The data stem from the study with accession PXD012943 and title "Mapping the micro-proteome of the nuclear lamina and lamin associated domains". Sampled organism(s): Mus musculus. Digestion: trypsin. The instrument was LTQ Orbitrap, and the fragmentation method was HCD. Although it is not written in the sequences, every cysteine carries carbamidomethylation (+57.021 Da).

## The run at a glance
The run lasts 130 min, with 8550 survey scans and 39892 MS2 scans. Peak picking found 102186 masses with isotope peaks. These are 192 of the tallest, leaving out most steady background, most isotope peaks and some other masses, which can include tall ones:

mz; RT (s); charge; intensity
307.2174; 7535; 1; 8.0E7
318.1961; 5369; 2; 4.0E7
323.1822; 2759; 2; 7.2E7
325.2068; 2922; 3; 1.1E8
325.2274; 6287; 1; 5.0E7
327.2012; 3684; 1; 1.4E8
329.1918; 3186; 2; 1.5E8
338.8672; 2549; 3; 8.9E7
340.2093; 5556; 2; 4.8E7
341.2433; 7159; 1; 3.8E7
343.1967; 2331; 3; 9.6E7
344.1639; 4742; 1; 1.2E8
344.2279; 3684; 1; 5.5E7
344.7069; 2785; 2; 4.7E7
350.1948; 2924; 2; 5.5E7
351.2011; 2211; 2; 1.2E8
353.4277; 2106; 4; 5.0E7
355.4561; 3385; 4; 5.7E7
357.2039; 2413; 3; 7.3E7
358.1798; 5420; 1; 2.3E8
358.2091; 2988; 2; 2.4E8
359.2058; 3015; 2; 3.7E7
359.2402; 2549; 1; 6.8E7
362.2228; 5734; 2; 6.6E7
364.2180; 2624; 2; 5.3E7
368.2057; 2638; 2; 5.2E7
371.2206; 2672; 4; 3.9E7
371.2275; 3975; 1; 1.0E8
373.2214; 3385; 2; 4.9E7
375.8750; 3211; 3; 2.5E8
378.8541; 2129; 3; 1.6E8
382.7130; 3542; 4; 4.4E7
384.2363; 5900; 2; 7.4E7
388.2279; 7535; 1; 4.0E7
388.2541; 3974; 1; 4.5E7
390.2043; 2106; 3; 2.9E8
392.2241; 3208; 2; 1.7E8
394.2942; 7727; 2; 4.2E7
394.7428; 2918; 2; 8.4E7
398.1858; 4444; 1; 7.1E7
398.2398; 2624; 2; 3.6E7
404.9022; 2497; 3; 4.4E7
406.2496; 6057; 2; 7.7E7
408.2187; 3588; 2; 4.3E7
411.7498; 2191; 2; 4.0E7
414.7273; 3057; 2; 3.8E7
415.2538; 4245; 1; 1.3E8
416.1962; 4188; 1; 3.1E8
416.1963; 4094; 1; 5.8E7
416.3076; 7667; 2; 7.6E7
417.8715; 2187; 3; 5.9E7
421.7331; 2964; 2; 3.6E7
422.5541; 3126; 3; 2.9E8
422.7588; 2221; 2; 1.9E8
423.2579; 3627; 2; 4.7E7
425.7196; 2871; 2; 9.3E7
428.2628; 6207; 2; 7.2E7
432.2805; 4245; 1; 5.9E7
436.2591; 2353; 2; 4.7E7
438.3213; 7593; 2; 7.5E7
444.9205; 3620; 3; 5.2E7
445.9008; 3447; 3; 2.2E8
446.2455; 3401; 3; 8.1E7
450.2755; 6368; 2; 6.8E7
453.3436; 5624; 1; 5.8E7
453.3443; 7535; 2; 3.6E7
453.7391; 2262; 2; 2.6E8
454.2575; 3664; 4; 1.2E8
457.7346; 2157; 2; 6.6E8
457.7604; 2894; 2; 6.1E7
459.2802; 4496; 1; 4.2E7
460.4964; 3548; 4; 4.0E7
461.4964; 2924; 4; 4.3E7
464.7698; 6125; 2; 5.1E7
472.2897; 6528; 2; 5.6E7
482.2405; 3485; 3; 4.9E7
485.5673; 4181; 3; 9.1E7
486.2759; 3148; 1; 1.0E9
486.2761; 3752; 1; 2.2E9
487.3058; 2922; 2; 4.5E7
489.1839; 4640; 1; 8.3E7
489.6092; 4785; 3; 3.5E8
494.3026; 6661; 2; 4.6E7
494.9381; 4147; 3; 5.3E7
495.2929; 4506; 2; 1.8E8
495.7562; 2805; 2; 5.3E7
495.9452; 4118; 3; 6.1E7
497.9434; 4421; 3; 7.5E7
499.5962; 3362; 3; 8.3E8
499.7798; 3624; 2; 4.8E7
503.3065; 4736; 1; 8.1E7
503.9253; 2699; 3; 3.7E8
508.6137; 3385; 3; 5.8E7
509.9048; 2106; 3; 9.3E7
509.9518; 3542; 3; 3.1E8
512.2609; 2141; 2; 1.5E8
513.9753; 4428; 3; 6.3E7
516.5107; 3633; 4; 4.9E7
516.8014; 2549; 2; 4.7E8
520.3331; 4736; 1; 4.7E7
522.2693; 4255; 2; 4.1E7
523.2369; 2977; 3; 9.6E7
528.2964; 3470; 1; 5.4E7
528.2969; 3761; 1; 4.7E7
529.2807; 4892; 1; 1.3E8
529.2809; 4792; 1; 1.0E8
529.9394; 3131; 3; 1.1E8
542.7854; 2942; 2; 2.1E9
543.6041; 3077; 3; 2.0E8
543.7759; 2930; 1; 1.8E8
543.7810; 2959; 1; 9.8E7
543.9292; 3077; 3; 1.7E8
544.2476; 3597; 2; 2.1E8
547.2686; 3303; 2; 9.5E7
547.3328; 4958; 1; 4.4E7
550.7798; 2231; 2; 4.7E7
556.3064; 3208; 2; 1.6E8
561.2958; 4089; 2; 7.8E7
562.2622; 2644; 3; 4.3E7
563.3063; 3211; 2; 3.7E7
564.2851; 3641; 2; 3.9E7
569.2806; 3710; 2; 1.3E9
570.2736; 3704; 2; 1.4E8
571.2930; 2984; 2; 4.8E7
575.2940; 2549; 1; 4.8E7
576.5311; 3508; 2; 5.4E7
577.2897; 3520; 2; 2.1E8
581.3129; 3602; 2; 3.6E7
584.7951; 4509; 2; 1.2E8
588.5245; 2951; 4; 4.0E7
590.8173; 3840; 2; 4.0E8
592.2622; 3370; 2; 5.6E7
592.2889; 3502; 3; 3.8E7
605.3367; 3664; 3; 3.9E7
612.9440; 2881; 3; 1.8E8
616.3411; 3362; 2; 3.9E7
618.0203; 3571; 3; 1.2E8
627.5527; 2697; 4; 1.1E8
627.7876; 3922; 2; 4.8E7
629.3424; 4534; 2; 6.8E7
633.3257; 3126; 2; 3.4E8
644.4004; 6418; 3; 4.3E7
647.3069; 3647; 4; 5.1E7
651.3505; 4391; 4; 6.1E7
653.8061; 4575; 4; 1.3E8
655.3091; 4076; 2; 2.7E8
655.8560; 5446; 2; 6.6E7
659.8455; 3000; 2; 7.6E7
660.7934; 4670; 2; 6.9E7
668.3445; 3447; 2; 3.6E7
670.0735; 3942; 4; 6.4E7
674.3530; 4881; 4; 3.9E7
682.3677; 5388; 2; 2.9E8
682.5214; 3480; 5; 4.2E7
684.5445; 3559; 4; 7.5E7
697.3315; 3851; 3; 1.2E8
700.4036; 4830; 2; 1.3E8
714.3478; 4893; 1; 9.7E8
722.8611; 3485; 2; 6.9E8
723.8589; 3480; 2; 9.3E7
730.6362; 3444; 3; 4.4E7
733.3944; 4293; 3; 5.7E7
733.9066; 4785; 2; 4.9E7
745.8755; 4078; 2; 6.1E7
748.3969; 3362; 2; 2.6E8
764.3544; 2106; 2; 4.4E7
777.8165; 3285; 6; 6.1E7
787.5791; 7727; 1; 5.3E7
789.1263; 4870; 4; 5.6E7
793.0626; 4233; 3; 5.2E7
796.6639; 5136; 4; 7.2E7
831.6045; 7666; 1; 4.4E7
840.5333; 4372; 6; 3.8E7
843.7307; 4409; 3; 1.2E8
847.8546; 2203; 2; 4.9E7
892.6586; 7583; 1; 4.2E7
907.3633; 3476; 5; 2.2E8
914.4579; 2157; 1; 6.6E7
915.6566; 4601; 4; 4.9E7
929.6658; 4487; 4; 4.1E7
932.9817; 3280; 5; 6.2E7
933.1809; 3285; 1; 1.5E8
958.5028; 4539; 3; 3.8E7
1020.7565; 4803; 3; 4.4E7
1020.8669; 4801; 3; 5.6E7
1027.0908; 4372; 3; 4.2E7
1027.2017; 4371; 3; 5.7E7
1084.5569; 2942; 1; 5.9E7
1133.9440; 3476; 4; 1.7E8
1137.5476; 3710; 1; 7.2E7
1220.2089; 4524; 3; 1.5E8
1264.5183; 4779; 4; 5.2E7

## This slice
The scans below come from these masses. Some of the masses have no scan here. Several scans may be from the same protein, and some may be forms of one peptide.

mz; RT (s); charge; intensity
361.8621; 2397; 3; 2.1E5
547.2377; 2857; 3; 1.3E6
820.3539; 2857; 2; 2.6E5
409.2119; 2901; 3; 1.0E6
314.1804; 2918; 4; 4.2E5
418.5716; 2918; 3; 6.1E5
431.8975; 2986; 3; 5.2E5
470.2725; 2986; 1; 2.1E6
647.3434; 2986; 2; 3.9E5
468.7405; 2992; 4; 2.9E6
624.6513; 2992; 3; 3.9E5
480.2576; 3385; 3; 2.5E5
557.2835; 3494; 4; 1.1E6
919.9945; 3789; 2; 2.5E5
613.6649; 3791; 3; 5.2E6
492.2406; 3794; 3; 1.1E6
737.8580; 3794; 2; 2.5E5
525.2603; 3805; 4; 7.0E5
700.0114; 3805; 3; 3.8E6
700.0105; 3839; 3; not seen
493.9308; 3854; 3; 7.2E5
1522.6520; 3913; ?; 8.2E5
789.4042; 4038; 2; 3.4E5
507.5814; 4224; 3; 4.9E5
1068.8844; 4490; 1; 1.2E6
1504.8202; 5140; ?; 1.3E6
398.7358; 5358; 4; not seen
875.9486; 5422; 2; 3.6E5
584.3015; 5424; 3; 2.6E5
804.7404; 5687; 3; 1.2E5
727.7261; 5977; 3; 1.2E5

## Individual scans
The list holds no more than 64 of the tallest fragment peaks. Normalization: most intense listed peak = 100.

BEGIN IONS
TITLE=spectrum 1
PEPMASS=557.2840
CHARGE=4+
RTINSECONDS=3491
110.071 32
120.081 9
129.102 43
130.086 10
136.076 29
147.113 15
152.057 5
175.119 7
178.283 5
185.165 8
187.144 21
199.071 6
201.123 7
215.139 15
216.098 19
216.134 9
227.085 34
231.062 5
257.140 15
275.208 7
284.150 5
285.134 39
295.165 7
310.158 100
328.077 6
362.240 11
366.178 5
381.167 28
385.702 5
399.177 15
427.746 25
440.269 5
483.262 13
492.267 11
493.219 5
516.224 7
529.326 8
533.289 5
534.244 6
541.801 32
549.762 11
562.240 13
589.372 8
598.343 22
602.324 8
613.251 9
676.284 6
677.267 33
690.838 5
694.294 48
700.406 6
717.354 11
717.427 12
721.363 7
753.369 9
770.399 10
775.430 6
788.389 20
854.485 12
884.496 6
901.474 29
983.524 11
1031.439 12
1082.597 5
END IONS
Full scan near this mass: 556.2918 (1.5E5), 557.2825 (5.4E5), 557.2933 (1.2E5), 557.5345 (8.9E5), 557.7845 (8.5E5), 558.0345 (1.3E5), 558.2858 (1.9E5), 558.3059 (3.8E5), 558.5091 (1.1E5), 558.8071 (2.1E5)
Peak identities:
147.113: y1 +K
275.208: y2 +K
362.240: y3 +S
589.372: y5 +NL
717.427: y6 +Q
854.485: y7 +H
427.746: y7 2+
983.524: y8 +E
492.267: y8 2+
1082.597: y9 +V
541.801: y9 2+
598.343: y10 2+ +I
775.430: y11 2+ +K(bio)
285.134: b2 +HF
399.177: b3 +N
562.240: b4 +Y
677.267: b5 +D
1031.439: b6 +K(bio)
516.224: b6 2+
129.102: y1-H2O
130.086: y1-NH3
700.406: y6-NH3
483.262: y8-H2O 2+
533.289: y9-NH3 2+
381.167: b3-H2O
257.140: a2
534.244: a4
201.123: int. LS
216.134: int. SK
366.178: int. VEH
110.071: H immonium
120.081: F immonium
136.076: Y immonium
Call: HFNYDK(bio)IVEHQNLSKK, 90%
From: ESF1 homolog (Esf1, Q3V1V3)

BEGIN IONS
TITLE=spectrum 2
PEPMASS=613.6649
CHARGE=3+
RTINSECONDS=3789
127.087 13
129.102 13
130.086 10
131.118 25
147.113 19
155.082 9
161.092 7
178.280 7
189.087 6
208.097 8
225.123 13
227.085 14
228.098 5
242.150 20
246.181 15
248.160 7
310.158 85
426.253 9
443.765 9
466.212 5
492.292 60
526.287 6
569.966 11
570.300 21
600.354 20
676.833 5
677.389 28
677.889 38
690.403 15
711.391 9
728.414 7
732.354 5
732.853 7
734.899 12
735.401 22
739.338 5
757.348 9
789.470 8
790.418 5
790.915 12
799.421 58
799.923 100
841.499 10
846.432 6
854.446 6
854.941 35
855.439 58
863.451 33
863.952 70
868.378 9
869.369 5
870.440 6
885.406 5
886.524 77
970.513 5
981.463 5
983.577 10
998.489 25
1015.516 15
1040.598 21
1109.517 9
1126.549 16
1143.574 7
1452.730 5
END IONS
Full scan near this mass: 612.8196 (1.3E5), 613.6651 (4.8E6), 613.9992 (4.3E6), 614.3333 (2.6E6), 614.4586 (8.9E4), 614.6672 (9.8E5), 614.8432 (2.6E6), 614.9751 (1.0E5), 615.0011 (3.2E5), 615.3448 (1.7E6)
Peak identities:
147.113: y1 +K
246.181: y2 +V
600.354: y3 +K(bio)
728.414: y4 +Q
841.499: y5 +L
677.389: y9 2+
734.899: y10 2+ +D
799.421: y11 2+ +E
863.451: y12 2+ +Q
242.150: b2 +IQ
998.489: b8
129.102: y1-H2O
130.086: y1-NH3
711.391: y4-NH3
790.418: y11-H2O 2+
790.915: y11-NH3 2+
854.446: y12-H2O 2+
854.941: y12-NH3 2+
225.123: b2-NH3
739.338: b6-NH3
981.463: b8-NH3
677.889: y9 2+ isotope
799.923: y11 2+ isotope
855.439: y12-NH3 2+ isotope
Call: IQEDNRLELQK(bio)VK, 90%
From: Splicing factor Cactin (Cactin, Q9CS00)

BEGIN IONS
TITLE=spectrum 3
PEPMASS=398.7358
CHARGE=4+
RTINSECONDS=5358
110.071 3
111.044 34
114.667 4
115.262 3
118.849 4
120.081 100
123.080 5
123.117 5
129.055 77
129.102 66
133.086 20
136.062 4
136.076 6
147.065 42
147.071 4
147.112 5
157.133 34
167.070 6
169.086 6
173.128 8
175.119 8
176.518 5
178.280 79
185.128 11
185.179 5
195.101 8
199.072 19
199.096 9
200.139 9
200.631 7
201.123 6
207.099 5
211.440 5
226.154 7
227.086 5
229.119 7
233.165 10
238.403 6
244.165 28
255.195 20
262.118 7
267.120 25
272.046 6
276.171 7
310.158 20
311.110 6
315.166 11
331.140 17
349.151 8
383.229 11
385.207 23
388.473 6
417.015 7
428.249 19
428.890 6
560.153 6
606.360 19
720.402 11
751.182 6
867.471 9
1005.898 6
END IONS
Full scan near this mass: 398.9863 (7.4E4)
Peak identities:
147.112: y1 +K
244.165: y2 +P
606.360: y5 +SFK
720.402: y6 +N
867.471: y7 +F
200.139: b2 +AK
315.166: b3 +D
428.249: b4 +L
129.102: y1-H2O
226.154: y2-H2O
331.140: int. FNS-H2O
349.151: int. FNS
120.081: F immonium
Call: AKDLLALFNSFKPK, 99%
From: ESF1 homolog (Esf1, Q3V1V3)

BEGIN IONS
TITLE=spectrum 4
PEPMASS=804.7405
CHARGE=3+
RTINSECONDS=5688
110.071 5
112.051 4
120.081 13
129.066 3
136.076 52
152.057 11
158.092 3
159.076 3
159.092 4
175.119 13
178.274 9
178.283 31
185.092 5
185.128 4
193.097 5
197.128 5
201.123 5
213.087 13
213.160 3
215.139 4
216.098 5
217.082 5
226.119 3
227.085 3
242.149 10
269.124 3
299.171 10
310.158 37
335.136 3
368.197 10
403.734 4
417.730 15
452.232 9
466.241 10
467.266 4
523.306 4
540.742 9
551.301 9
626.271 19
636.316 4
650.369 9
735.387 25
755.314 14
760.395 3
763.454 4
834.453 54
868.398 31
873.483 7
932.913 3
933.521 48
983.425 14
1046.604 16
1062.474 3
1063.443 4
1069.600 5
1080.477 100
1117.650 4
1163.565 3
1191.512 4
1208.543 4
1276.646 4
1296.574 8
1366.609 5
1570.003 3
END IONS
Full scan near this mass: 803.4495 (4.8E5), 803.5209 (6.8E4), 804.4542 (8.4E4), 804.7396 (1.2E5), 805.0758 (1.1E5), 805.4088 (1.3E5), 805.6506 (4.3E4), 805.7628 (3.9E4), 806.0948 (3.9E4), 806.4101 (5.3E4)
Peak identities:
175.119: y1 +R
466.241: y4 +GFS
626.271: y5 +C
755.314: y6 +E
868.398: y7 +L
983.425: y8 +D
1080.477: y9 +P
540.742: y9 2+
1208.543: y10 +Q
1366.609: y12 +AS
197.128: b2 +VP
735.387: b5 +SPK(bio)
368.197: b5 2+
834.453: b6 +V
417.730: b6 2+
933.521: b7 +V
467.266: b7 2+
1046.604: b8 +L
1117.650: b9 +A
158.092: y1-NH3
1062.474: y9-H2O
1063.443: y9-NH3
1191.512: y10-NH3
159.076: int. AS
185.092: int. PS
185.128: int. LA
213.087: int. PD
213.160: int. VL
216.098: int. SQ
226.119: int. QP
452.232: int. PK(bio)
551.301: int. PK(bio)V
636.316: int. PSPK(bio)
650.369: int. PK(bio)VV
763.454: int. PK(bio)VVL
120.081: F immonium
Call: VPSPK(bio)VVLASQPDLECGFSR, 85%
From: Cleavage and polyadenylation specificity factor subunit 2 (Cpsf2, O35218)

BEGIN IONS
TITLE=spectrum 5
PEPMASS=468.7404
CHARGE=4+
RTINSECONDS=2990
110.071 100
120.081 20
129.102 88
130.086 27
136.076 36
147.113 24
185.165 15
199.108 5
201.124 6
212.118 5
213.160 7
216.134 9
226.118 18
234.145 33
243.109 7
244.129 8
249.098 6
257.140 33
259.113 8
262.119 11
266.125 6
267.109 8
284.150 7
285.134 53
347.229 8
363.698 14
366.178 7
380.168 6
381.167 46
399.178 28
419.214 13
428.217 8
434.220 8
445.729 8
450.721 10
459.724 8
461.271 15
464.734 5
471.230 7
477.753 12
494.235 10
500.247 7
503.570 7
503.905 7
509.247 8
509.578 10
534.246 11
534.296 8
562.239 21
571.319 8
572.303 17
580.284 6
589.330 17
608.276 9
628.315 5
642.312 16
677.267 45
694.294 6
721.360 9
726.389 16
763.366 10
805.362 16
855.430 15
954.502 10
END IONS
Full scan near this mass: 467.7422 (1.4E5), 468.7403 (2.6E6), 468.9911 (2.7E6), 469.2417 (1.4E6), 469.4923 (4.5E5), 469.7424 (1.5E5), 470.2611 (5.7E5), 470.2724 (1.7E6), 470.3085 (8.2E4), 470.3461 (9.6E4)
Relative to scan 1, the neutral mass is about 354.17 Da lighter. Shared peaks include scan 1's b2, b3, b4, b5 and y1.
Peak identities:
147.113: y1 +K
234.145: y2 +S
347.229: y3 +L
461.271: y4 +N
589.330: y5 +Q
726.389: y6 +H
363.698: y6 2+
855.430: y7 +E
428.217: y7 2+
954.502: y8 +V
477.753: y8 2+
534.296: y9 2+ +I
285.134: b2 +HF
399.178: b3 +N
562.239: b4 +Y
677.267: b5 +D
805.362: b6 +K
459.724: b7 2+ +I
642.312: b10 2+ +VEH
471.230: b11 3+ +Q
763.366: b12 2+ +N
509.247: b12 3+
129.102: y1-H2O
130.086: y1-NH3
216.134: y2-H2O
571.319: y5-H2O
572.303: y5-NH3
419.214: y7-H2O 2+
381.167: b3-H2O
450.721: b7-H2O 2+
257.140: a2
534.246: a4
185.165: int. IV-CO
201.124: int. LS
213.160: int. IV
243.109: int. QN
244.129: int. DK
249.098: int. EH-H2O
262.119: int. FN
266.125: int. HQ
267.109: int. EH
366.178: int. VEH
380.168: int. HQN
494.235: int. VEHQ
110.071: H immonium
120.081: F immonium
136.076: Y immonium
509.578: b12 3+ isotope
Call: HFNYDKIVEHQNLSK, 99%
From: ESF1 homolog (Esf1, Q3V1V3)

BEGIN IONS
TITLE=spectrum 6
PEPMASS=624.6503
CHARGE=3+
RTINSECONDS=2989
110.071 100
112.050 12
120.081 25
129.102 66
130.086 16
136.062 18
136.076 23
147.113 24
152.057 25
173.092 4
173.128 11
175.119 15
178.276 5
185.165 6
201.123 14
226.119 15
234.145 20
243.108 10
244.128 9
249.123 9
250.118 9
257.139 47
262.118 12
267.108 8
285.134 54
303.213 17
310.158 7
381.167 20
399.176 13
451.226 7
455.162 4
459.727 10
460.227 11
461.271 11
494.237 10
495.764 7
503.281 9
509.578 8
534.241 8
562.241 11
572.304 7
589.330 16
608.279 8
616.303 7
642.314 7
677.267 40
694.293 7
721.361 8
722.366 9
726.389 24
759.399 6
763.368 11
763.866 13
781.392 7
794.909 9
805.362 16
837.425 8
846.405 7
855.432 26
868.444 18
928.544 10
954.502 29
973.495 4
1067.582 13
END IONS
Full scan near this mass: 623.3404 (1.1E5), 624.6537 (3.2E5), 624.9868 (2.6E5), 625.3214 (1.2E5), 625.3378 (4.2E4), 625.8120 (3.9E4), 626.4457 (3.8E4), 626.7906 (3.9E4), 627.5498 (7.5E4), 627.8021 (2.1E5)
The same neutral mass as scan 5, in a different charge state and at about the same time. Recurring here: scan 5's b12 2+, y1, y2, y4, y5, y6, y7 and y8.
Peak identities:
147.113: y1 +K
234.145: y2 +S
461.271: y4 +NL
589.330: y5 +Q
726.389: y6 +H
855.432: y7 +E
954.502: y8 +V
1067.582: y9 +I
285.134: b2 +HF
399.176: b3 +N
562.241: b4 +Y
677.267: b5 +D
805.362: b6 +K
459.727: b7 2+ +I
642.314: b10 2+ +VEH
763.368: b12 2+ +QN
129.102: y1-H2O
130.086: y1-NH3
572.304: y5-NH3
837.425: y7-H2O
381.167: b3-H2O
257.139: a2
173.128: int. LS-CO
201.123: int. LS
243.108: int. QN
244.128: int. DK
262.118: int. FN
267.108: int. EH
494.237: int. VEHQ
110.071: H immonium
120.081: F immonium
136.076: Y immonium
460.227: b7 2+ isotope
763.866: b12 2+ isotope
Call: HFNYDKIVEHQNLSK, 99%
From: ESF1 homolog (Esf1, Q3V1V3)

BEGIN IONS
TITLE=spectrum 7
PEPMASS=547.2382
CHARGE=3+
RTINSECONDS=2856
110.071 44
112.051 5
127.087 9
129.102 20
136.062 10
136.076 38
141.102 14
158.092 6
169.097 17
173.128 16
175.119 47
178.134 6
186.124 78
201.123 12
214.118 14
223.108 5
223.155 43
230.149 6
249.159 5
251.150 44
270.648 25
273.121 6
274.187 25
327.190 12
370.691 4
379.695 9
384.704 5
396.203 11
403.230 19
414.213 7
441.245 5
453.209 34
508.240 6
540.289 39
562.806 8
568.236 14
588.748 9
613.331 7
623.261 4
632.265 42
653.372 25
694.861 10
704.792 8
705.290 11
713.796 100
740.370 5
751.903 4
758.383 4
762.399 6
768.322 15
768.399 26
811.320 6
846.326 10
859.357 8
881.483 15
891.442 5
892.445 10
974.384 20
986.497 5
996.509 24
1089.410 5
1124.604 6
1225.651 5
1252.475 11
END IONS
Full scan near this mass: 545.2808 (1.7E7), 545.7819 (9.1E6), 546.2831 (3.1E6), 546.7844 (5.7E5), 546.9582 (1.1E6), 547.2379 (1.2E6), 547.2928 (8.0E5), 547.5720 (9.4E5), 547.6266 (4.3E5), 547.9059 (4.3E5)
Peak identities:
175.119: y1 +R
453.209: y3 +YD
568.236: y4 +D
846.326: y6 +YD
588.748: y9 2+ +SSR
632.265: y10 2+ +S
713.796: y11 2+ +Y
214.118: b2 +NV
158.092: y1-NH3
273.121: y2-NH3
623.261: y10-H2O 2+
704.792: y11-H2O 2+
705.290: y11-NH3 2+
186.124: a2
136.076: Y immonium
Call: NVYSSSRYDDYDR, 99%
From: Serine/arginine-rich splicing factor 10 (Srsf10, Q9R0U0)

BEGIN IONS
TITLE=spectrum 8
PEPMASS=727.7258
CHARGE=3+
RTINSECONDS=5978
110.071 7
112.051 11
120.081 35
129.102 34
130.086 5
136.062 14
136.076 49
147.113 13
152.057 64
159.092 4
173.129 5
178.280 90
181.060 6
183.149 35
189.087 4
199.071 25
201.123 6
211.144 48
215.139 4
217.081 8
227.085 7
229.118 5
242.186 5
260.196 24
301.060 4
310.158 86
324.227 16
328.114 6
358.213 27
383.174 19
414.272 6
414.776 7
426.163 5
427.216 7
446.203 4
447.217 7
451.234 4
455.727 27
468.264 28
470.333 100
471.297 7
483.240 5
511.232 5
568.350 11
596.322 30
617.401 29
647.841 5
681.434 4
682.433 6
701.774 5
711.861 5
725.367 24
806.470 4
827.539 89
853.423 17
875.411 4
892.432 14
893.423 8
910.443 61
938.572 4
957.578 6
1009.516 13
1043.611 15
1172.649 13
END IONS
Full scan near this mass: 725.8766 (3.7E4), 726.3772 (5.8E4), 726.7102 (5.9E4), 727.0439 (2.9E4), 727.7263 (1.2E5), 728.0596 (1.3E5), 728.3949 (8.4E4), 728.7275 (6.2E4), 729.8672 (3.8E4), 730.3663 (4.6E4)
Peak identities:
147.113: y1 +K
260.196: y2 +L
470.333: y4 +PI
617.401: y5 +F
827.539: y7 +PL
414.272: y7 2+
1043.611: y9 +SE
1172.649: y10 +E
468.264: b2 +LK(bio)
596.322: b3 +Q
725.367: b4 +E
853.423: b5 +Q
427.216: b5 2+
910.443: b6 +G
455.727: b6 2+
1009.516: b7 +V
129.102: y1-H2O
130.086: y1-NH3
242.186: y2-H2O
938.572: y8-H2O
451.234: b2-NH3
892.432: b6-H2O
893.423: b6-NH3
447.217: b6-NH3 2+
183.149: int. PL-CO
189.087: int. ES-CO
199.071: int. ES-H2O
201.123: int. VE-CO
211.144: int. PL
217.081: int. ES
229.118: int. VE
324.227: int. PIL
358.213: int. PLF
471.297: int. LFPI
483.240: int. K(bio)Q
568.350: int. PLFPI
681.434: int. PLFPIL
120.081: F immonium
414.776: y7 2+ isotope
Call: LK(bio)QEQGVESEPLFPILK, 85%
From: Splicing factor Cactin (Cactin, Q9CS00)

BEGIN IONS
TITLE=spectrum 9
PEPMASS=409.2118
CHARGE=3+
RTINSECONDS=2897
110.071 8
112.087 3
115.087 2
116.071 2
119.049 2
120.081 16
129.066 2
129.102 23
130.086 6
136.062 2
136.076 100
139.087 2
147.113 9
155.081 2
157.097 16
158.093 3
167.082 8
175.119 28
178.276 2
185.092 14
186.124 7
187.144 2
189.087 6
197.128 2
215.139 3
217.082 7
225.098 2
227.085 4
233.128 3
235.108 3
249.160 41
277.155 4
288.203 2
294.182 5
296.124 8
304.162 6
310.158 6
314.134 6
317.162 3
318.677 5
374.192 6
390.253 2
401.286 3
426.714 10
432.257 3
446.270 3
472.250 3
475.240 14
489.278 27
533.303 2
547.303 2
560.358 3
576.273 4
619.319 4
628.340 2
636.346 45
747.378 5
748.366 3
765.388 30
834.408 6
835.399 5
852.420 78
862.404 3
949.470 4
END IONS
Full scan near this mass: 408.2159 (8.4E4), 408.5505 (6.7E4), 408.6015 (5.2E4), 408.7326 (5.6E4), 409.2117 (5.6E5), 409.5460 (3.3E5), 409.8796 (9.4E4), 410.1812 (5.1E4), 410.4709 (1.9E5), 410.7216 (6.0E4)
Peak identities:
175.119: y1 +R
304.162: y2 +E
432.257: y3 +K
489.278: y4 +G
636.346: y5 +F
318.677: y5 2+
765.388: y6 +E
852.420: y7 +S
426.714: y7 2+
949.470: y8 +P
475.240: y8 2+
317.162: y8 3+
277.155: b2 +IY
158.093: y1-NH3
472.250: y4-NH3
619.319: y5-NH3
747.378: y6-H2O
748.366: y6-NH3
374.192: y6-H2O 2+
834.408: y7-H2O
835.399: y7-NH3
249.160: a2
157.097: int. PS-CO
167.082: int. PS-H2O
185.092: int. PS
186.124: int. GK
189.087: int. SE-CO
217.082: int. SE
296.124: int. PSE-H2O
314.134: int. PSE
112.087: R-NH3 immonium
120.081: F immonium
136.076: Y immonium
Call: IYPSEFGKER, 99%
From: ESF1 homolog (Esf1, Q3V1V3)

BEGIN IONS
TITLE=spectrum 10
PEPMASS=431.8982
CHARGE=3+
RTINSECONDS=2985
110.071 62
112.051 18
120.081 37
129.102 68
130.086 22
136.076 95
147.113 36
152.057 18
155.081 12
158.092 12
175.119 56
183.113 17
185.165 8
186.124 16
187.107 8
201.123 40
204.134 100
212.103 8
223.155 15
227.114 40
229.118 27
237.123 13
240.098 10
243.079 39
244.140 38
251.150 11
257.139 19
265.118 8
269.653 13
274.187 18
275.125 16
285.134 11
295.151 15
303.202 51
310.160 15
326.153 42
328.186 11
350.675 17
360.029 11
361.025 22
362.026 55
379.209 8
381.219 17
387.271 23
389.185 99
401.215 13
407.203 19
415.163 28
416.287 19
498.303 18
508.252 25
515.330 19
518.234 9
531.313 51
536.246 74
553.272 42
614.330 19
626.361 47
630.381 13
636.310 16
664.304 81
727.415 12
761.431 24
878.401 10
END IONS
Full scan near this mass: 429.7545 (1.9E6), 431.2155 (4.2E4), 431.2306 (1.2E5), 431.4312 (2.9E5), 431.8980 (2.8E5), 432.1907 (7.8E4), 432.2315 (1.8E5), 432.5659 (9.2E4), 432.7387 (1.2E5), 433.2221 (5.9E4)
Peak identities:
147.113: y1 +K
204.134: y2 +G
303.202: y3 +V
416.287: y4 +L
531.313: y5 +D
630.381: y6 +V
244.140: b2 +SR
407.203: b3 +Y
536.246: b4 +E
664.304: b5 +Q
878.401: b7 +VD
129.102: y1-H2O
130.086: y1-NH3
186.124: y2-H2O
187.107: y2-NH3
227.114: b2-NH3
518.234: b4-H2O
379.209: a3
508.252: a4
636.310: a5
328.186: int. VDL
136.076: Y immonium
Call: SRYEQVDLVGK, 99%
From: ATP-dependent RNA helicase DDX50 (Ddx50, Q99MJ9)

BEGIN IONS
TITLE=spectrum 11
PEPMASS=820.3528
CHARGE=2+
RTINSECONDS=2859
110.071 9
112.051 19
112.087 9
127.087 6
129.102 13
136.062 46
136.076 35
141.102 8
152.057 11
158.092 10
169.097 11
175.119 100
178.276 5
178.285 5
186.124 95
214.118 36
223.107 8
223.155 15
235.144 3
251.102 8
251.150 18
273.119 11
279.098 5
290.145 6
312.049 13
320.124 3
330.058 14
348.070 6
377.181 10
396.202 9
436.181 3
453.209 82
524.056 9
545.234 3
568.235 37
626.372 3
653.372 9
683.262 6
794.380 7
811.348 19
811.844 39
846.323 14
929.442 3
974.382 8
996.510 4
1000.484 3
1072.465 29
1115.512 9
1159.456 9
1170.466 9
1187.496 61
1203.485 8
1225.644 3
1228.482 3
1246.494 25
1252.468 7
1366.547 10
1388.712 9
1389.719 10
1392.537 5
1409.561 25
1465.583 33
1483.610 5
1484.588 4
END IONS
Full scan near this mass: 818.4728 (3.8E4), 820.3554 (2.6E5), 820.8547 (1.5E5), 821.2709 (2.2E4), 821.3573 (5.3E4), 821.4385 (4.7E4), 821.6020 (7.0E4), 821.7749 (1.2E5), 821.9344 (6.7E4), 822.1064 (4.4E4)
Same neutral mass as scan 7, in a different charge state and at about the same time. The peaks in common include that scan's b2, y1, y3, y4 and y6.
Peak identities:
175.119: y1 +R
290.145: y2 +D
453.209: y3 +Y
568.235: y4 +D
683.262: y5 +D
846.323: y6 +Y
545.234: y8 2+ +SR
214.118: b2 +NV
377.181: b3 +Y
794.380: b7
1072.465: b9 +YD
1187.496: b10 +D
1465.583: b12 +YD
158.092: y1-NH3
273.119: y2-NH3
436.181: y3-NH3
1159.456: y9-NH3
1246.494: y10-NH3
1409.561: y11-NH3
1170.466: b10-NH3
186.124: a2
811.348: prec-H2O 2+
811.844: prec-NH3 2+
223.107: int. YS-CO
251.102: int. YS
279.098: int. YD
112.087: R-NH3 immonium
136.076: Y immonium
Call: NVYSSSRYDDYDR, 99%
From: Serine/arginine-rich splicing factor 10 (Srsf10, Q9R0U0)

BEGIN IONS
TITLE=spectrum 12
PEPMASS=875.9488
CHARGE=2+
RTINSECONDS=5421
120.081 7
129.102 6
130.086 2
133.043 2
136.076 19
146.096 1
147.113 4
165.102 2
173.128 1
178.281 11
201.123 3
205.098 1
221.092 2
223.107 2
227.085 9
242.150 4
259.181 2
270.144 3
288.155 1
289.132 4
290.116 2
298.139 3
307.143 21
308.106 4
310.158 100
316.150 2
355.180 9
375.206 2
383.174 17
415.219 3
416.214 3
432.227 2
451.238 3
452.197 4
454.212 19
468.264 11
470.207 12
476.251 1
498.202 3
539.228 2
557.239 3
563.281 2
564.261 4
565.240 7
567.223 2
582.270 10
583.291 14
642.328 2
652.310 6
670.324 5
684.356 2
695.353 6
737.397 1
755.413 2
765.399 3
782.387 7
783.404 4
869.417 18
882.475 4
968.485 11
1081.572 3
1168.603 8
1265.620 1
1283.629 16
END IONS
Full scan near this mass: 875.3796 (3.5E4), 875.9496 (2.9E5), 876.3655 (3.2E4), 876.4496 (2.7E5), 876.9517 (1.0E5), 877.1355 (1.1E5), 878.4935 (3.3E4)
Peak identities:
147.113: y1 +K
307.143: y2 +C
454.212: y3 +F
582.270: y4 +Q
695.353: y5 +L
782.387: y6 +S
869.417: y7 +S
968.485: y8 +V
1081.572: y9 +L
1168.603: y10 +S
1283.629: y11 +D
468.264: b2 +LK(bio)
583.291: b3 +D
670.324: b4 +S
783.404: b5 +L
882.475: b6 +V
129.102: y1-H2O
130.086: y1-NH3
289.132: y2-H2O
290.116: y2-NH3
564.261: y4-H2O
565.240: y4-NH3
1265.620: y11-H2O
451.238: b2-NH3
652.310: b4-H2O
765.399: b5-H2O
476.251: b7-H2O 2+
642.328: a4
755.413: a5
173.128: int. SL-CO
201.123: int. SL
242.150: int. LQ
270.144: int. SSL-H2O
288.155: int. SSL
298.139: int. DSL-H2O
308.106: int. FC
316.150: int. DSL
415.219: int. DSLV
416.214: int. SSLQ
470.207: int. K(bio)D
539.228: int. K(bio)DS-H2O
557.239: int. K(bio)DS
120.081: F immonium
133.043: C(cam) immonium
Call: LK(bio)DSLVSSLQFCK, 90%
From: Cleavage and polyadenylation specificity factor subunit 2 (Cpsf2, O35218)

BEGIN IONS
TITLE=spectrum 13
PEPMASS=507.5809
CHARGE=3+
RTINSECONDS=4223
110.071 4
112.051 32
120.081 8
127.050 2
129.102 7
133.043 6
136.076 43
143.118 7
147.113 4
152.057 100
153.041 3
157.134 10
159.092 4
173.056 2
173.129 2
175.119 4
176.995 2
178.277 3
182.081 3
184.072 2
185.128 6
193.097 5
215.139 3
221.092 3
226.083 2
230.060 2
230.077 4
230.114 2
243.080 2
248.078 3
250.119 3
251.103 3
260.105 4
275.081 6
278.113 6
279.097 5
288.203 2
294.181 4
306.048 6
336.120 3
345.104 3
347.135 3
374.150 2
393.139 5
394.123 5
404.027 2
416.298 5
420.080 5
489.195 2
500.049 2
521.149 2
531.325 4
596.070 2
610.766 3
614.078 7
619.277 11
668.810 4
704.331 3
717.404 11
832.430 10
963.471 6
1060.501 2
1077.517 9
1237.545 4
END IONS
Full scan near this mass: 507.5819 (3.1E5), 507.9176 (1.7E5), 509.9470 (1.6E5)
Peak identities:
147.113: y1 +K
416.298: y3 +RL
531.325: y4 +D
717.404: y5 +W
832.430: y6 +D
963.471: y7 +M
1077.517: y8 +N
1237.545: y9 +C
619.277: y9 2+
668.810: y10 2+ +V
704.331: y11 2+ +A
185.128: b2 +LA
129.102: y1-H2O
610.766: y9-NH3 2+
157.134: a2
374.150: int. VCN
521.149: int. CNMD
133.043: C(cam) immonium
159.092: W immonium
Call: LAVCNMDWDRLK, 99%
From: ESF1 homolog (Esf1, Q3V1V3)

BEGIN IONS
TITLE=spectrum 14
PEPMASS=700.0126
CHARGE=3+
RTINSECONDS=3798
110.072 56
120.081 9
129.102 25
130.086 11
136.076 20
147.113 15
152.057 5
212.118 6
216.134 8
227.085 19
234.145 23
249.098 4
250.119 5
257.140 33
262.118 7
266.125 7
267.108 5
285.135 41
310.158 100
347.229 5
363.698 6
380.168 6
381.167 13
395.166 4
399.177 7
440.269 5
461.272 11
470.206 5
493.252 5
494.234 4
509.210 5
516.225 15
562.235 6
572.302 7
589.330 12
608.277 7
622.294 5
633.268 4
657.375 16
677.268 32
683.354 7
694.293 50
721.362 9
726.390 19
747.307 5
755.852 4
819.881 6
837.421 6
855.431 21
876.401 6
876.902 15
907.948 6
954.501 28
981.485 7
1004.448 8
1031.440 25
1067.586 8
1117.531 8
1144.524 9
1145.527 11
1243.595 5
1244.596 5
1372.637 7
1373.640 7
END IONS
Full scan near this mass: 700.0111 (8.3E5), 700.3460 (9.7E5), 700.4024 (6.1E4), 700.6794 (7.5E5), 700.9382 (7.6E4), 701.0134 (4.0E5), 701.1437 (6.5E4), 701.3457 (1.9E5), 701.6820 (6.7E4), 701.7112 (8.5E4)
Against scan 1, the neutral mass is about 128.09 Da lighter. Recurring here: that scan's b2, b3, b4, b5, b6, b6 2+ and y1. Shifted by that mass, divided by the ion's charge: that scan's y3 to 234.145 (y2 here), y5 to 461.272 (y4 here), y6 to 589.330 (y5 here), y7 to 726.390 (y6 here), y7 2+ to 363.698 (y6 2+ here).
Peak identities:
147.113: y1 +K
234.145: y2 +S
347.229: y3 +L
461.272: y4 +N
589.330: y5 +Q
726.390: y6 +H
363.698: y6 2+
855.431: y7 +E
954.501: y8 +V
1067.586: y9 +I
285.135: b2 +HF
399.177: b3 +N
562.235: b4 +Y
677.268: b5 +D
1031.440: b6 +K(bio)
516.225: b6 2+
1144.524: b7 +I
1243.595: b8 +V
622.294: b8 2+
1372.637: b9 +E
876.401: b12 2+ +HQN
129.102: y1-H2O
130.086: y1-NH3
216.134: y2-H2O
572.302: y5-NH3
837.421: y7-H2O
381.167: b3-H2O
257.140: a2
249.098: int. EH-H2O
262.118: int. FN
266.125: int. HQ
267.108: int. EH
380.168: int. HQN
395.166: int. EHQ
470.206: int. DK(bio)
493.252: int. HQNL
494.234: int. VEHQ
509.210: int. EHQN
633.268: int. YDK(bio)
110.072: H immonium
120.081: F immonium
136.076: Y immonium
1145.527: b7 isotope
1244.596: b8 isotope
1373.640: b9 isotope
Call: HFNYDK(bio)IVEHQNLSK, 90%
From: ESF1 homolog (Esf1, Q3V1V3)

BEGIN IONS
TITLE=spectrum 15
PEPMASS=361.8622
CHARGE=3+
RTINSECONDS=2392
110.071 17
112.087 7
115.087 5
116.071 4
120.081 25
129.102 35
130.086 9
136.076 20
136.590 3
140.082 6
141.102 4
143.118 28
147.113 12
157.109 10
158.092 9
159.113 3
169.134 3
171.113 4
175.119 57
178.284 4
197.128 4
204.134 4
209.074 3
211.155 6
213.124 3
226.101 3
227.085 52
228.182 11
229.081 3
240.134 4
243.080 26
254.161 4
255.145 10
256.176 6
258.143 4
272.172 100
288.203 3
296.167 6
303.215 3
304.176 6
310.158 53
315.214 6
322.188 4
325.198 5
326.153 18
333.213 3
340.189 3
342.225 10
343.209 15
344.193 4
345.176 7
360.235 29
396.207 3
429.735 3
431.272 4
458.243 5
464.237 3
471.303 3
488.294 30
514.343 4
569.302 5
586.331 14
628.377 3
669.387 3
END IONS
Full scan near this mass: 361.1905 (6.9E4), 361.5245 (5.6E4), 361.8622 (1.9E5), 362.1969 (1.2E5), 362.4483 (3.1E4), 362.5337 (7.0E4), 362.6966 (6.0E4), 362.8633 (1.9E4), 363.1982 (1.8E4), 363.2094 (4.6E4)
Peak identities:
175.119: y1 +R
272.172: y2 +P
136.590: y2 2+
464.237: y6 2+
256.176: b2 +RV
343.209: b3 +S
157.109: y1-H2O
158.092: y1-NH3
254.161: y2-H2O
255.145: y2-NH3
120.081: b2-NH3 2+
325.198: b3-H2O
340.189: b4-H2O 2+
228.182: a2
315.214: a3
112.087: R-NH3 immonium
Call: RVSK(bio)DPR, 85%
From: ESF1 homolog (Esf1, Q3V1V3)

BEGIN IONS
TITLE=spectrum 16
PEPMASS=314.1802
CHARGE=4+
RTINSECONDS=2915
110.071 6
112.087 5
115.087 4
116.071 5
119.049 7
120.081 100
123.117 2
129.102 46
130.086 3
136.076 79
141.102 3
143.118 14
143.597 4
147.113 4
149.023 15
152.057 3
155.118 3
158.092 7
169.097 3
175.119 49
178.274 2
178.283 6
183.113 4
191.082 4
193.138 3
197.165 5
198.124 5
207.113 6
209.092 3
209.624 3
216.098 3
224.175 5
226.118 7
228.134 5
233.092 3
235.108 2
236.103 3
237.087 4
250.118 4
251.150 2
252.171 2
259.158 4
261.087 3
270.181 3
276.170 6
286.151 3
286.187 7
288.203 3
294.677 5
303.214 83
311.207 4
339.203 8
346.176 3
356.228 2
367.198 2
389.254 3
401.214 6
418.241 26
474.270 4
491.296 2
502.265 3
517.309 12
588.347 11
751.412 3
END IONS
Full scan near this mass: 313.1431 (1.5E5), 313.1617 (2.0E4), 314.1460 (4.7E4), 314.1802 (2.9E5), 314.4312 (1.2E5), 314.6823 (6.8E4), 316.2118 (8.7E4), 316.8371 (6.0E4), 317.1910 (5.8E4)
Peak identities:
175.119: y1 +R
303.214: y2 +K
418.241: y3 +D
209.624: y3 2+
517.309: y4 +V
259.158: y4 2+
588.347: y5 +A
294.677: y5 2+
751.412: y6 +Y
276.170: b2 +FK
389.254: b3 +L
158.092: y1-NH3
286.187: y2-NH3
143.597: y2-NH3 2+
401.214: y3-NH3
207.113: int. YA-CO
228.134: int. LN
235.108: int. YA
356.228: int. KLN
112.087: R-NH3 immonium
120.081: F immonium
136.076: Y immonium
Call: FKLNYAVDKR, 99%
From: ESF1 homolog (Esf1, Q3V1V3)

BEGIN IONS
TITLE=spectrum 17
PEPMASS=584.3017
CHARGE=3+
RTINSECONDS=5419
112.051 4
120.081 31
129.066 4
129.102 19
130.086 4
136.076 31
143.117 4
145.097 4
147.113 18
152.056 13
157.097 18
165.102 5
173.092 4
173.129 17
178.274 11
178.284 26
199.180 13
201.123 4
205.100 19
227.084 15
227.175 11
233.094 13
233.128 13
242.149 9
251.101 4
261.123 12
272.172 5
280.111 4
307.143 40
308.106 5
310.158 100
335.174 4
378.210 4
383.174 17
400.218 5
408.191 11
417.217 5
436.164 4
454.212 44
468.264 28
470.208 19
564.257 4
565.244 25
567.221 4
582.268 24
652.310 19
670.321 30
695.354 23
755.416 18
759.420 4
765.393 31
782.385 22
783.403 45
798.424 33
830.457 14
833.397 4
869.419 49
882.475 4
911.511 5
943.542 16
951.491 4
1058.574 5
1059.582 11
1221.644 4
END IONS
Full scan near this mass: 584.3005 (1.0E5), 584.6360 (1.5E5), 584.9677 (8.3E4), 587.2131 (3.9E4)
The same neutral mass as scan 12, in a different charge state and at about the same time. Shared peaks include scan 12's b6, y1, y2, y3, y4, y5, y6 and y7.
Peak identities:
147.113: y1 +K
307.143: y2 +C
454.212: y3 +F
582.268: y4 +Q
695.354: y5 +L
782.385: y6 +S
869.419: y7 +S
468.264: b2 +LK(bio)
670.321: b4 +DS
783.403: b5 +L
882.475: b6 +V
129.102: y1-H2O
130.086: y1-NH3
564.257: y4-H2O
565.244: y4-NH3
652.310: b4-H2O
765.393: b5-H2O
951.491: b7-H2O
755.416: a5
173.129: int. SL-CO
201.123: int. SL
242.149: int. LQ
280.111: int. FC-CO
308.106: int. FC
436.164: int. QFC
470.208: int. K(bio)D
120.081: F immonium
Call: LK(bio)DSLVSSLQFCK, 90%
From: Cleavage and polyadenylation specificity factor subunit 2 (Cpsf2, O35218)

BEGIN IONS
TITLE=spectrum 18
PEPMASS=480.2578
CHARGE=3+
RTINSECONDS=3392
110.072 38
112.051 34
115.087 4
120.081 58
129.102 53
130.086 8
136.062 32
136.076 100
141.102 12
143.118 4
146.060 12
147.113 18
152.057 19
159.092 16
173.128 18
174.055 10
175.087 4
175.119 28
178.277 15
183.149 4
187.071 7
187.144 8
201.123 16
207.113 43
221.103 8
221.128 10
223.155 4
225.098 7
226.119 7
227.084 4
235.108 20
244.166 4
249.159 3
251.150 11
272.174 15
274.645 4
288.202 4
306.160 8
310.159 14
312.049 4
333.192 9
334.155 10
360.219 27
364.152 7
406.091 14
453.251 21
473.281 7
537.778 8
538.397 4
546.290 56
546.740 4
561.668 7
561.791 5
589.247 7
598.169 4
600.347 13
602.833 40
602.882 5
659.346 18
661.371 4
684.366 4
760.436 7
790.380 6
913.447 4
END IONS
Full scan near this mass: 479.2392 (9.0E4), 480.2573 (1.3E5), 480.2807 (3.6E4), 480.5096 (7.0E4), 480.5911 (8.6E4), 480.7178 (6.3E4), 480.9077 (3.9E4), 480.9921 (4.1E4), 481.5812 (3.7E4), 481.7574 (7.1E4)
Peak identities:
175.119: y1 +R
272.174: y2 +P
360.219: y5 2+ +KYR
453.251: y7 2+ +AD
546.290: y8 2+ +W
602.833: y9 2+ +L
684.366: y10 2+ +Y
235.108: b2 +AY
537.778: y8-NH3 2+
207.113: a2
136.076: Y immonium
159.092: W immonium
Call: AYLWADKYRPR, 99%
From: Splicing factor Cactin (Cactin, Q9CS00)

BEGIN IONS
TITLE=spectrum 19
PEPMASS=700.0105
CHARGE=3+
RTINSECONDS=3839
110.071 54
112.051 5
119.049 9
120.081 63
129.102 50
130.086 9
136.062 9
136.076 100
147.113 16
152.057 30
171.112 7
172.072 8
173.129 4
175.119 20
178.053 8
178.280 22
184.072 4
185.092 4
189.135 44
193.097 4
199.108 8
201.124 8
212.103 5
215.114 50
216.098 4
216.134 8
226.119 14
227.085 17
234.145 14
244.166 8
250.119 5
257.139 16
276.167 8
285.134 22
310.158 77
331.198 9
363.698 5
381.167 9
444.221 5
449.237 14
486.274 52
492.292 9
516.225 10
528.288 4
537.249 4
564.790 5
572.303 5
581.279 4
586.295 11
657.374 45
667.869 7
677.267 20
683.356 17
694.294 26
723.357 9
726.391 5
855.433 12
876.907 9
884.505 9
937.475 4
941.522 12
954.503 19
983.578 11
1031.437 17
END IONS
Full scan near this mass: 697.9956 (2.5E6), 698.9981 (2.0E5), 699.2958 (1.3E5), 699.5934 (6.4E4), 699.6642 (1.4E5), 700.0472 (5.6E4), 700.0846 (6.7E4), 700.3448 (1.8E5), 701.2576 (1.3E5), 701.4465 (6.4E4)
Same precursor as scan 14. Recurring here: scan 14's b6, b6 2+, y1, y2, y6, y6 2+, y7 and y8.
Peak identities:
147.113: y1 +K
234.145: y2 +S
726.391: y6
363.698: y6 2+
855.433: y7 +E
954.503: y8 +V
285.134: b2 +HF
677.267: b5 +NYD
1031.437: b6 +K(bio)
516.225: b6 2+
129.102: y1-H2O
130.086: y1-NH3
216.134: y2-H2O
572.303: y5-NH3
937.475: y8-NH3
381.167: b3-H2O
257.139: a2
110.071: H immonium
120.081: F immonium
136.076: Y immonium
Call: HFNYDK(bio)IVEHQNLSK, 90%
From: ESF1 homolog (Esf1, Q3V1V3)

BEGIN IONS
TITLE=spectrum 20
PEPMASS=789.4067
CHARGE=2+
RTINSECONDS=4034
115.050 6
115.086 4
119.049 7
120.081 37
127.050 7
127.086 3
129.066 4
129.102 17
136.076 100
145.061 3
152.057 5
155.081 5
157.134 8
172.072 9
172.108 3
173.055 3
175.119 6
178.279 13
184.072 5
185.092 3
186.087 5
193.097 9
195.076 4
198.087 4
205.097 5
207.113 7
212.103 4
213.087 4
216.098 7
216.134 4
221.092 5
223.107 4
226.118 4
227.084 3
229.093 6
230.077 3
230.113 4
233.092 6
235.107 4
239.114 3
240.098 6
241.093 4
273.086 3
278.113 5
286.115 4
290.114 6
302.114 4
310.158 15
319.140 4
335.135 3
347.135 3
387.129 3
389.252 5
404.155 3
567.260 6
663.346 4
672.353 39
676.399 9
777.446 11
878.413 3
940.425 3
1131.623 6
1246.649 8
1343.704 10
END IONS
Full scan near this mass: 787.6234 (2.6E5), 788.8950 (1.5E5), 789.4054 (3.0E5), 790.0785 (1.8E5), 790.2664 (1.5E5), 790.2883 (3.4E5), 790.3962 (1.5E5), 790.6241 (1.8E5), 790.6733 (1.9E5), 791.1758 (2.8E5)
Peak identities:
175.119: y1 +R
389.252: y3 +LT
676.399: y6 +STV
777.446: y7 +T
1131.623: y8 +K(bio)
1246.649: y9 +D
1343.704: y10 +P
672.353: y10 2+
235.107: b2 +YA
663.346: y10-H2O 2+
207.113: a2
185.092: int. PD-CO
213.087: int. PD
567.260: int. PDK(bio)
136.076: Y immonium
Call: YAPDK(bio)TSTVLTR, 90%
From: PDZ and LIM domain protein 7 (Pdlim7, Q3TJD7)

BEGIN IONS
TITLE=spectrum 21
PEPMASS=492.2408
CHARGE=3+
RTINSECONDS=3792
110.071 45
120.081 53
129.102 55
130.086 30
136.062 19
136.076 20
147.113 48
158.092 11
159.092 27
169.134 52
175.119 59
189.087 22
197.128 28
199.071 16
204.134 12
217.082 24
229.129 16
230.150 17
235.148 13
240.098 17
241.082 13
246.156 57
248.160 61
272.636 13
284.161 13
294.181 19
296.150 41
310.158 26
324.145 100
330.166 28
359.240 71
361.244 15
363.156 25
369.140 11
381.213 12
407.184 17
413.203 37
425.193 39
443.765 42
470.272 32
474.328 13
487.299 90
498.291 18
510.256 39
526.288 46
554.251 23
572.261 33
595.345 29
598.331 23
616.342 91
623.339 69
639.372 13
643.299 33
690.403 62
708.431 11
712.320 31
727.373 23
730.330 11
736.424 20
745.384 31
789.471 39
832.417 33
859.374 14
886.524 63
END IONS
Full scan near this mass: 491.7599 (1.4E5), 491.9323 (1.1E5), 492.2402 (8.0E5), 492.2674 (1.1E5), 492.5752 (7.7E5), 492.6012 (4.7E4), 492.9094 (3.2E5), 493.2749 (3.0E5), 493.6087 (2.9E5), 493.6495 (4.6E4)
Peak identities:
175.119: y1 +R
246.156: y2 +A
359.240: y3 +L
487.299: y4 +Q
616.342: y5 +E
745.384: y6 +E
832.417: y7 +S
324.145: b2 +HW
425.193: b3 +T
572.261: b4 +F
643.299: b5 +A
730.330: b6 +S
859.374: b7 +E
158.092: y1-NH3
229.129: y2-NH3
470.272: y4-NH3
598.331: y5-H2O
727.373: y6-H2O
407.184: b3-H2O
554.251: b4-H2O
712.320: b6-H2O
296.150: a2
189.087: int. SE-CO
199.071: int. SE-H2O
217.082: int. SE
110.071: H immonium
120.081: F immonium
159.092: W immonium
Call: HWTFASEEQLAR, 99%
From: Cyclin-H (Ccnh, Q61458)

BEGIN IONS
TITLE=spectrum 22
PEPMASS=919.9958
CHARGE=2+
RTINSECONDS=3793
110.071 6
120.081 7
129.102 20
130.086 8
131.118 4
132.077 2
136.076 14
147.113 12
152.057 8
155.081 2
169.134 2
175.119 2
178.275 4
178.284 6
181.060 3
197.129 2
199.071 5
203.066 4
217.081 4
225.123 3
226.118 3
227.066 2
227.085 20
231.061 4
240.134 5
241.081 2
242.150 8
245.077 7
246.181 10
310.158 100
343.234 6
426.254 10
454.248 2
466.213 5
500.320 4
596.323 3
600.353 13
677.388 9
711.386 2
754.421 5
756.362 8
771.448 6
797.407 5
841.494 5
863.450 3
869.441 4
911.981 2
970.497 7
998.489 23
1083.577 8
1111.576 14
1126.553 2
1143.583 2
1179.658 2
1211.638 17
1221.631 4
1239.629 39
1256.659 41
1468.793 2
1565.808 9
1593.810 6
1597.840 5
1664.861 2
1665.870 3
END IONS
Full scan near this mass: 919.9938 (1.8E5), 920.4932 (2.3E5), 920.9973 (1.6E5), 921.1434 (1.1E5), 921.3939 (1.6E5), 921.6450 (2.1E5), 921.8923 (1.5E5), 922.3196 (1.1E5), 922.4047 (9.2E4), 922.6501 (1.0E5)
The same neutral mass as scan 2, in a different charge state and at about the same time. Shared peaks include that scan's b2, b8, y1, y2, y3, y5, y9 2+ and y12 2+.
Peak identities:
147.113: y1 +K
246.181: y2 +V
600.353: y3 +K(bio)
841.494: y5 +LQ
677.388: y9 2+
1468.793: y10 +D
1597.840: y11 +E
863.450: y12 2+ +Q
242.150: b2 +IQ
756.362: b6
869.441: b7 +L
998.489: b8 +E
1111.576: b9 +L
1239.629: b10 +Q
1593.810: b11 +K(bio)
797.407: b11 2+
129.102: y1-H2O
130.086: y1-NH3
711.386: y4-NH3
225.123: b2-NH3
1221.631: b10-H2O
970.497: a8
1083.577: a9
1211.638: a10
1565.808: a11
596.323: int. LQK(bio)
Call: IQEDNRLELQK(bio)VK, 90%
From: Splicing factor Cactin (Cactin, Q9CS00)

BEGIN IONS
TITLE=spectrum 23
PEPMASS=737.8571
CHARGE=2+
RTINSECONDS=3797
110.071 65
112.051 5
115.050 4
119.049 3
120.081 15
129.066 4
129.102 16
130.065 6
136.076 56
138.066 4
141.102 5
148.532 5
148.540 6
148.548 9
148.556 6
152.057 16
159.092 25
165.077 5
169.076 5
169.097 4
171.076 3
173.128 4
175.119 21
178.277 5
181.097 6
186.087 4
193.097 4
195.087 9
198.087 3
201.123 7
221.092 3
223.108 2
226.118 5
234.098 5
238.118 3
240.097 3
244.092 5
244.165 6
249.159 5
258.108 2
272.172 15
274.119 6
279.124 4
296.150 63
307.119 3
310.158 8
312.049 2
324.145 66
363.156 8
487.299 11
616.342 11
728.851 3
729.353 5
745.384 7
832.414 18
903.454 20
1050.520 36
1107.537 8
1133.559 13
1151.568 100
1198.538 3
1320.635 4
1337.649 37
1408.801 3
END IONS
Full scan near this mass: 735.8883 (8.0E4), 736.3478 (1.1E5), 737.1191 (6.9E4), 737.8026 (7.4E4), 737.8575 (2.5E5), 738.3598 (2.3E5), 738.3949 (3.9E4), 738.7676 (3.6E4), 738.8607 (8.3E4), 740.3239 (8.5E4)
Same neutral mass as scan 21, at another charge and at about the same time. The peaks in common include scan 21's b2, y1, y4, y5, y6 and y7.
Peak identities:
175.119: y1 +R
487.299: y4 +QLA
616.342: y5 +E
745.384: y6 +E
832.414: y7 +S
903.454: y8 +A
1050.520: y9 +F
1151.568: y10 +T
1337.649: y11 +W
324.145: b2 +HW
1133.559: y10-H2O
296.150: a2
728.851: prec-H2O 2+
240.097: int. EQ-H2O
258.108: int. EQ
110.071: H immonium
120.081: F immonium
159.092: W immonium
Call: HWTFASEEQLAR, 99%
From: Cyclin-H (Ccnh, Q61458)

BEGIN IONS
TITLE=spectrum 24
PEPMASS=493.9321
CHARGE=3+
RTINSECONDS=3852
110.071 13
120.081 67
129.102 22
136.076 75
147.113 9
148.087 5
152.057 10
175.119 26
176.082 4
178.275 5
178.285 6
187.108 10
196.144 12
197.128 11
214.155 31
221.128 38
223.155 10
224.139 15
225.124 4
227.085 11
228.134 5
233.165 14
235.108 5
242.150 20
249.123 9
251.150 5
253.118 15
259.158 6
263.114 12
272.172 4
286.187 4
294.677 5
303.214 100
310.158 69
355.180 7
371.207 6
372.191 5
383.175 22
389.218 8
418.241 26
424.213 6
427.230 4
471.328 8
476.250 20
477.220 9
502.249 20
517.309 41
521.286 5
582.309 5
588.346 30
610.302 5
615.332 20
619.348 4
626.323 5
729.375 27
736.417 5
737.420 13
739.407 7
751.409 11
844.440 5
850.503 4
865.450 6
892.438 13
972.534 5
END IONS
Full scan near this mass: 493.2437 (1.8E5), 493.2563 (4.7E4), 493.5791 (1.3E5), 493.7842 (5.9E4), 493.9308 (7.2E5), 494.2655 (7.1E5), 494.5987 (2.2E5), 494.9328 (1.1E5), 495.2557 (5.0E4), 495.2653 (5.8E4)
Against scan 16, the neutral mass is about 226.08 Da heavier. The peaks in common include that scan's y1, y2, y3, y4, y4 2+, y5, y5 2+ and y6. Moved by the same mass: that scan's b2 to 502.249, b3 to 615.332.
Peak identities:
175.119: y1 +R
303.214: y2 +K
418.241: y3 +D
517.309: y4 +V
259.158: y4 2+
588.346: y5 +A
294.677: y5 2+
751.409: y6 +Y
865.450: y7 +N
502.249: b2 +FK(bio)
615.332: b3 +L
729.375: b4 +N
892.438: b5 +Y
286.187: y2-NH3
228.134: int. LN
235.108: int. YA
582.309: int. K(bio)LN
120.081: F immonium
136.076: Y immonium
Call: FK(bio)LNYAVDKR, 70%
From: ESF1 homolog (Esf1, Q3V1V3), if the peptide is right

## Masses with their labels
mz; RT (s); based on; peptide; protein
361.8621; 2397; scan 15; RVSK(bio)DPR; Esf1
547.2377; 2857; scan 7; NVYSSSRYDDYDR; Srsf10
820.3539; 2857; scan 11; NVYSSSRYDDYDR; Srsf10
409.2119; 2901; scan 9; IYPSEFGKER; Esf1
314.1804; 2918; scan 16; FKLNYAVDKR; Esf1
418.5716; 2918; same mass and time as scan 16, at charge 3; FKLNYAVDKR; Esf1
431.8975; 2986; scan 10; SRYEQVDLVGK; Ddx50
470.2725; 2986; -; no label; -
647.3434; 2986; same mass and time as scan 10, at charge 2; SRYEQVDLVGK; Ddx50
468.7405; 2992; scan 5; HFNYDKIVEHQNLSK; Esf1
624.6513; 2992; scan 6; HFNYDKIVEHQNLSK; Esf1
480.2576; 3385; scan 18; AYLWADKYRPR; Cactin
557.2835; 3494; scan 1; HFNYDK(bio)IVEHQNLSKK; Esf1
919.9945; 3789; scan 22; IQEDNRLELQK(bio)VK; Cactin
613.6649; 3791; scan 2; IQEDNRLELQK(bio)VK; Cactin
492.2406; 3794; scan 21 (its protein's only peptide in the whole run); HWTFASEEQLAR; Ccnh (rests on one peptide)
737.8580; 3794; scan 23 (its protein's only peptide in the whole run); HWTFASEEQLAR; Ccnh (rests on one peptide)
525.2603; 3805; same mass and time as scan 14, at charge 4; HFNYDK(bio)IVEHQNLSK; Esf1
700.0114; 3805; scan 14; HFNYDK(bio)IVEHQNLSK; Esf1
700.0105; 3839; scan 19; HFNYDK(bio)IVEHQNLSK; Esf1
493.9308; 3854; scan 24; FK(bio)LNYAVDKR (uncertain); Esf1, if the peptide is right
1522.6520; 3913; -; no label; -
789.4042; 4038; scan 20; YAPDK(bio)TSTVLTR; Pdlim7
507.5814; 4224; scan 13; LAVCNMDWDRLK; Esf1
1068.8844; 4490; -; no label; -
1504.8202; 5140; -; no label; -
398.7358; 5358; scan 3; AKDLLALFNSFKPK; Esf1
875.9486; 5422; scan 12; LK(bio)DSLVSSLQFCK; Cpsf2
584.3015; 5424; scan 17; LK(bio)DSLVSSLQFCK; Cpsf2
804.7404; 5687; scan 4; VPSPK(bio)VVLASQPDLECGFSR; Cpsf2
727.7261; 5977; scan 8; LK(bio)QEQGVESEPLFPILK; Cactin

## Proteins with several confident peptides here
- Scans 1, 3, 5, 6, 9, 13, 14, 15, 16 and 19: 7 peptides of ESF1 homolog (Esf1, Q3V1V3). These scans cover residues 15-21, 47-56, 344-369, 378-387 and 716-731 of its 845 residues. Scan 24 may belong here too.
- Scans 2, 8, 18 and 22: 3 peptides of Splicing factor Cactin (Cactin, Q9CS00). These scans cover residues 258-270, 490-506 and 645-655 of its 772 residues.
- Scans 4, 12 and 17: 2 peptides of Cleavage and polyadenylation specificity factor subunit 2 (Cpsf2, O35218). These scans cover residues 320-339 and 610-622 of its 782 residues.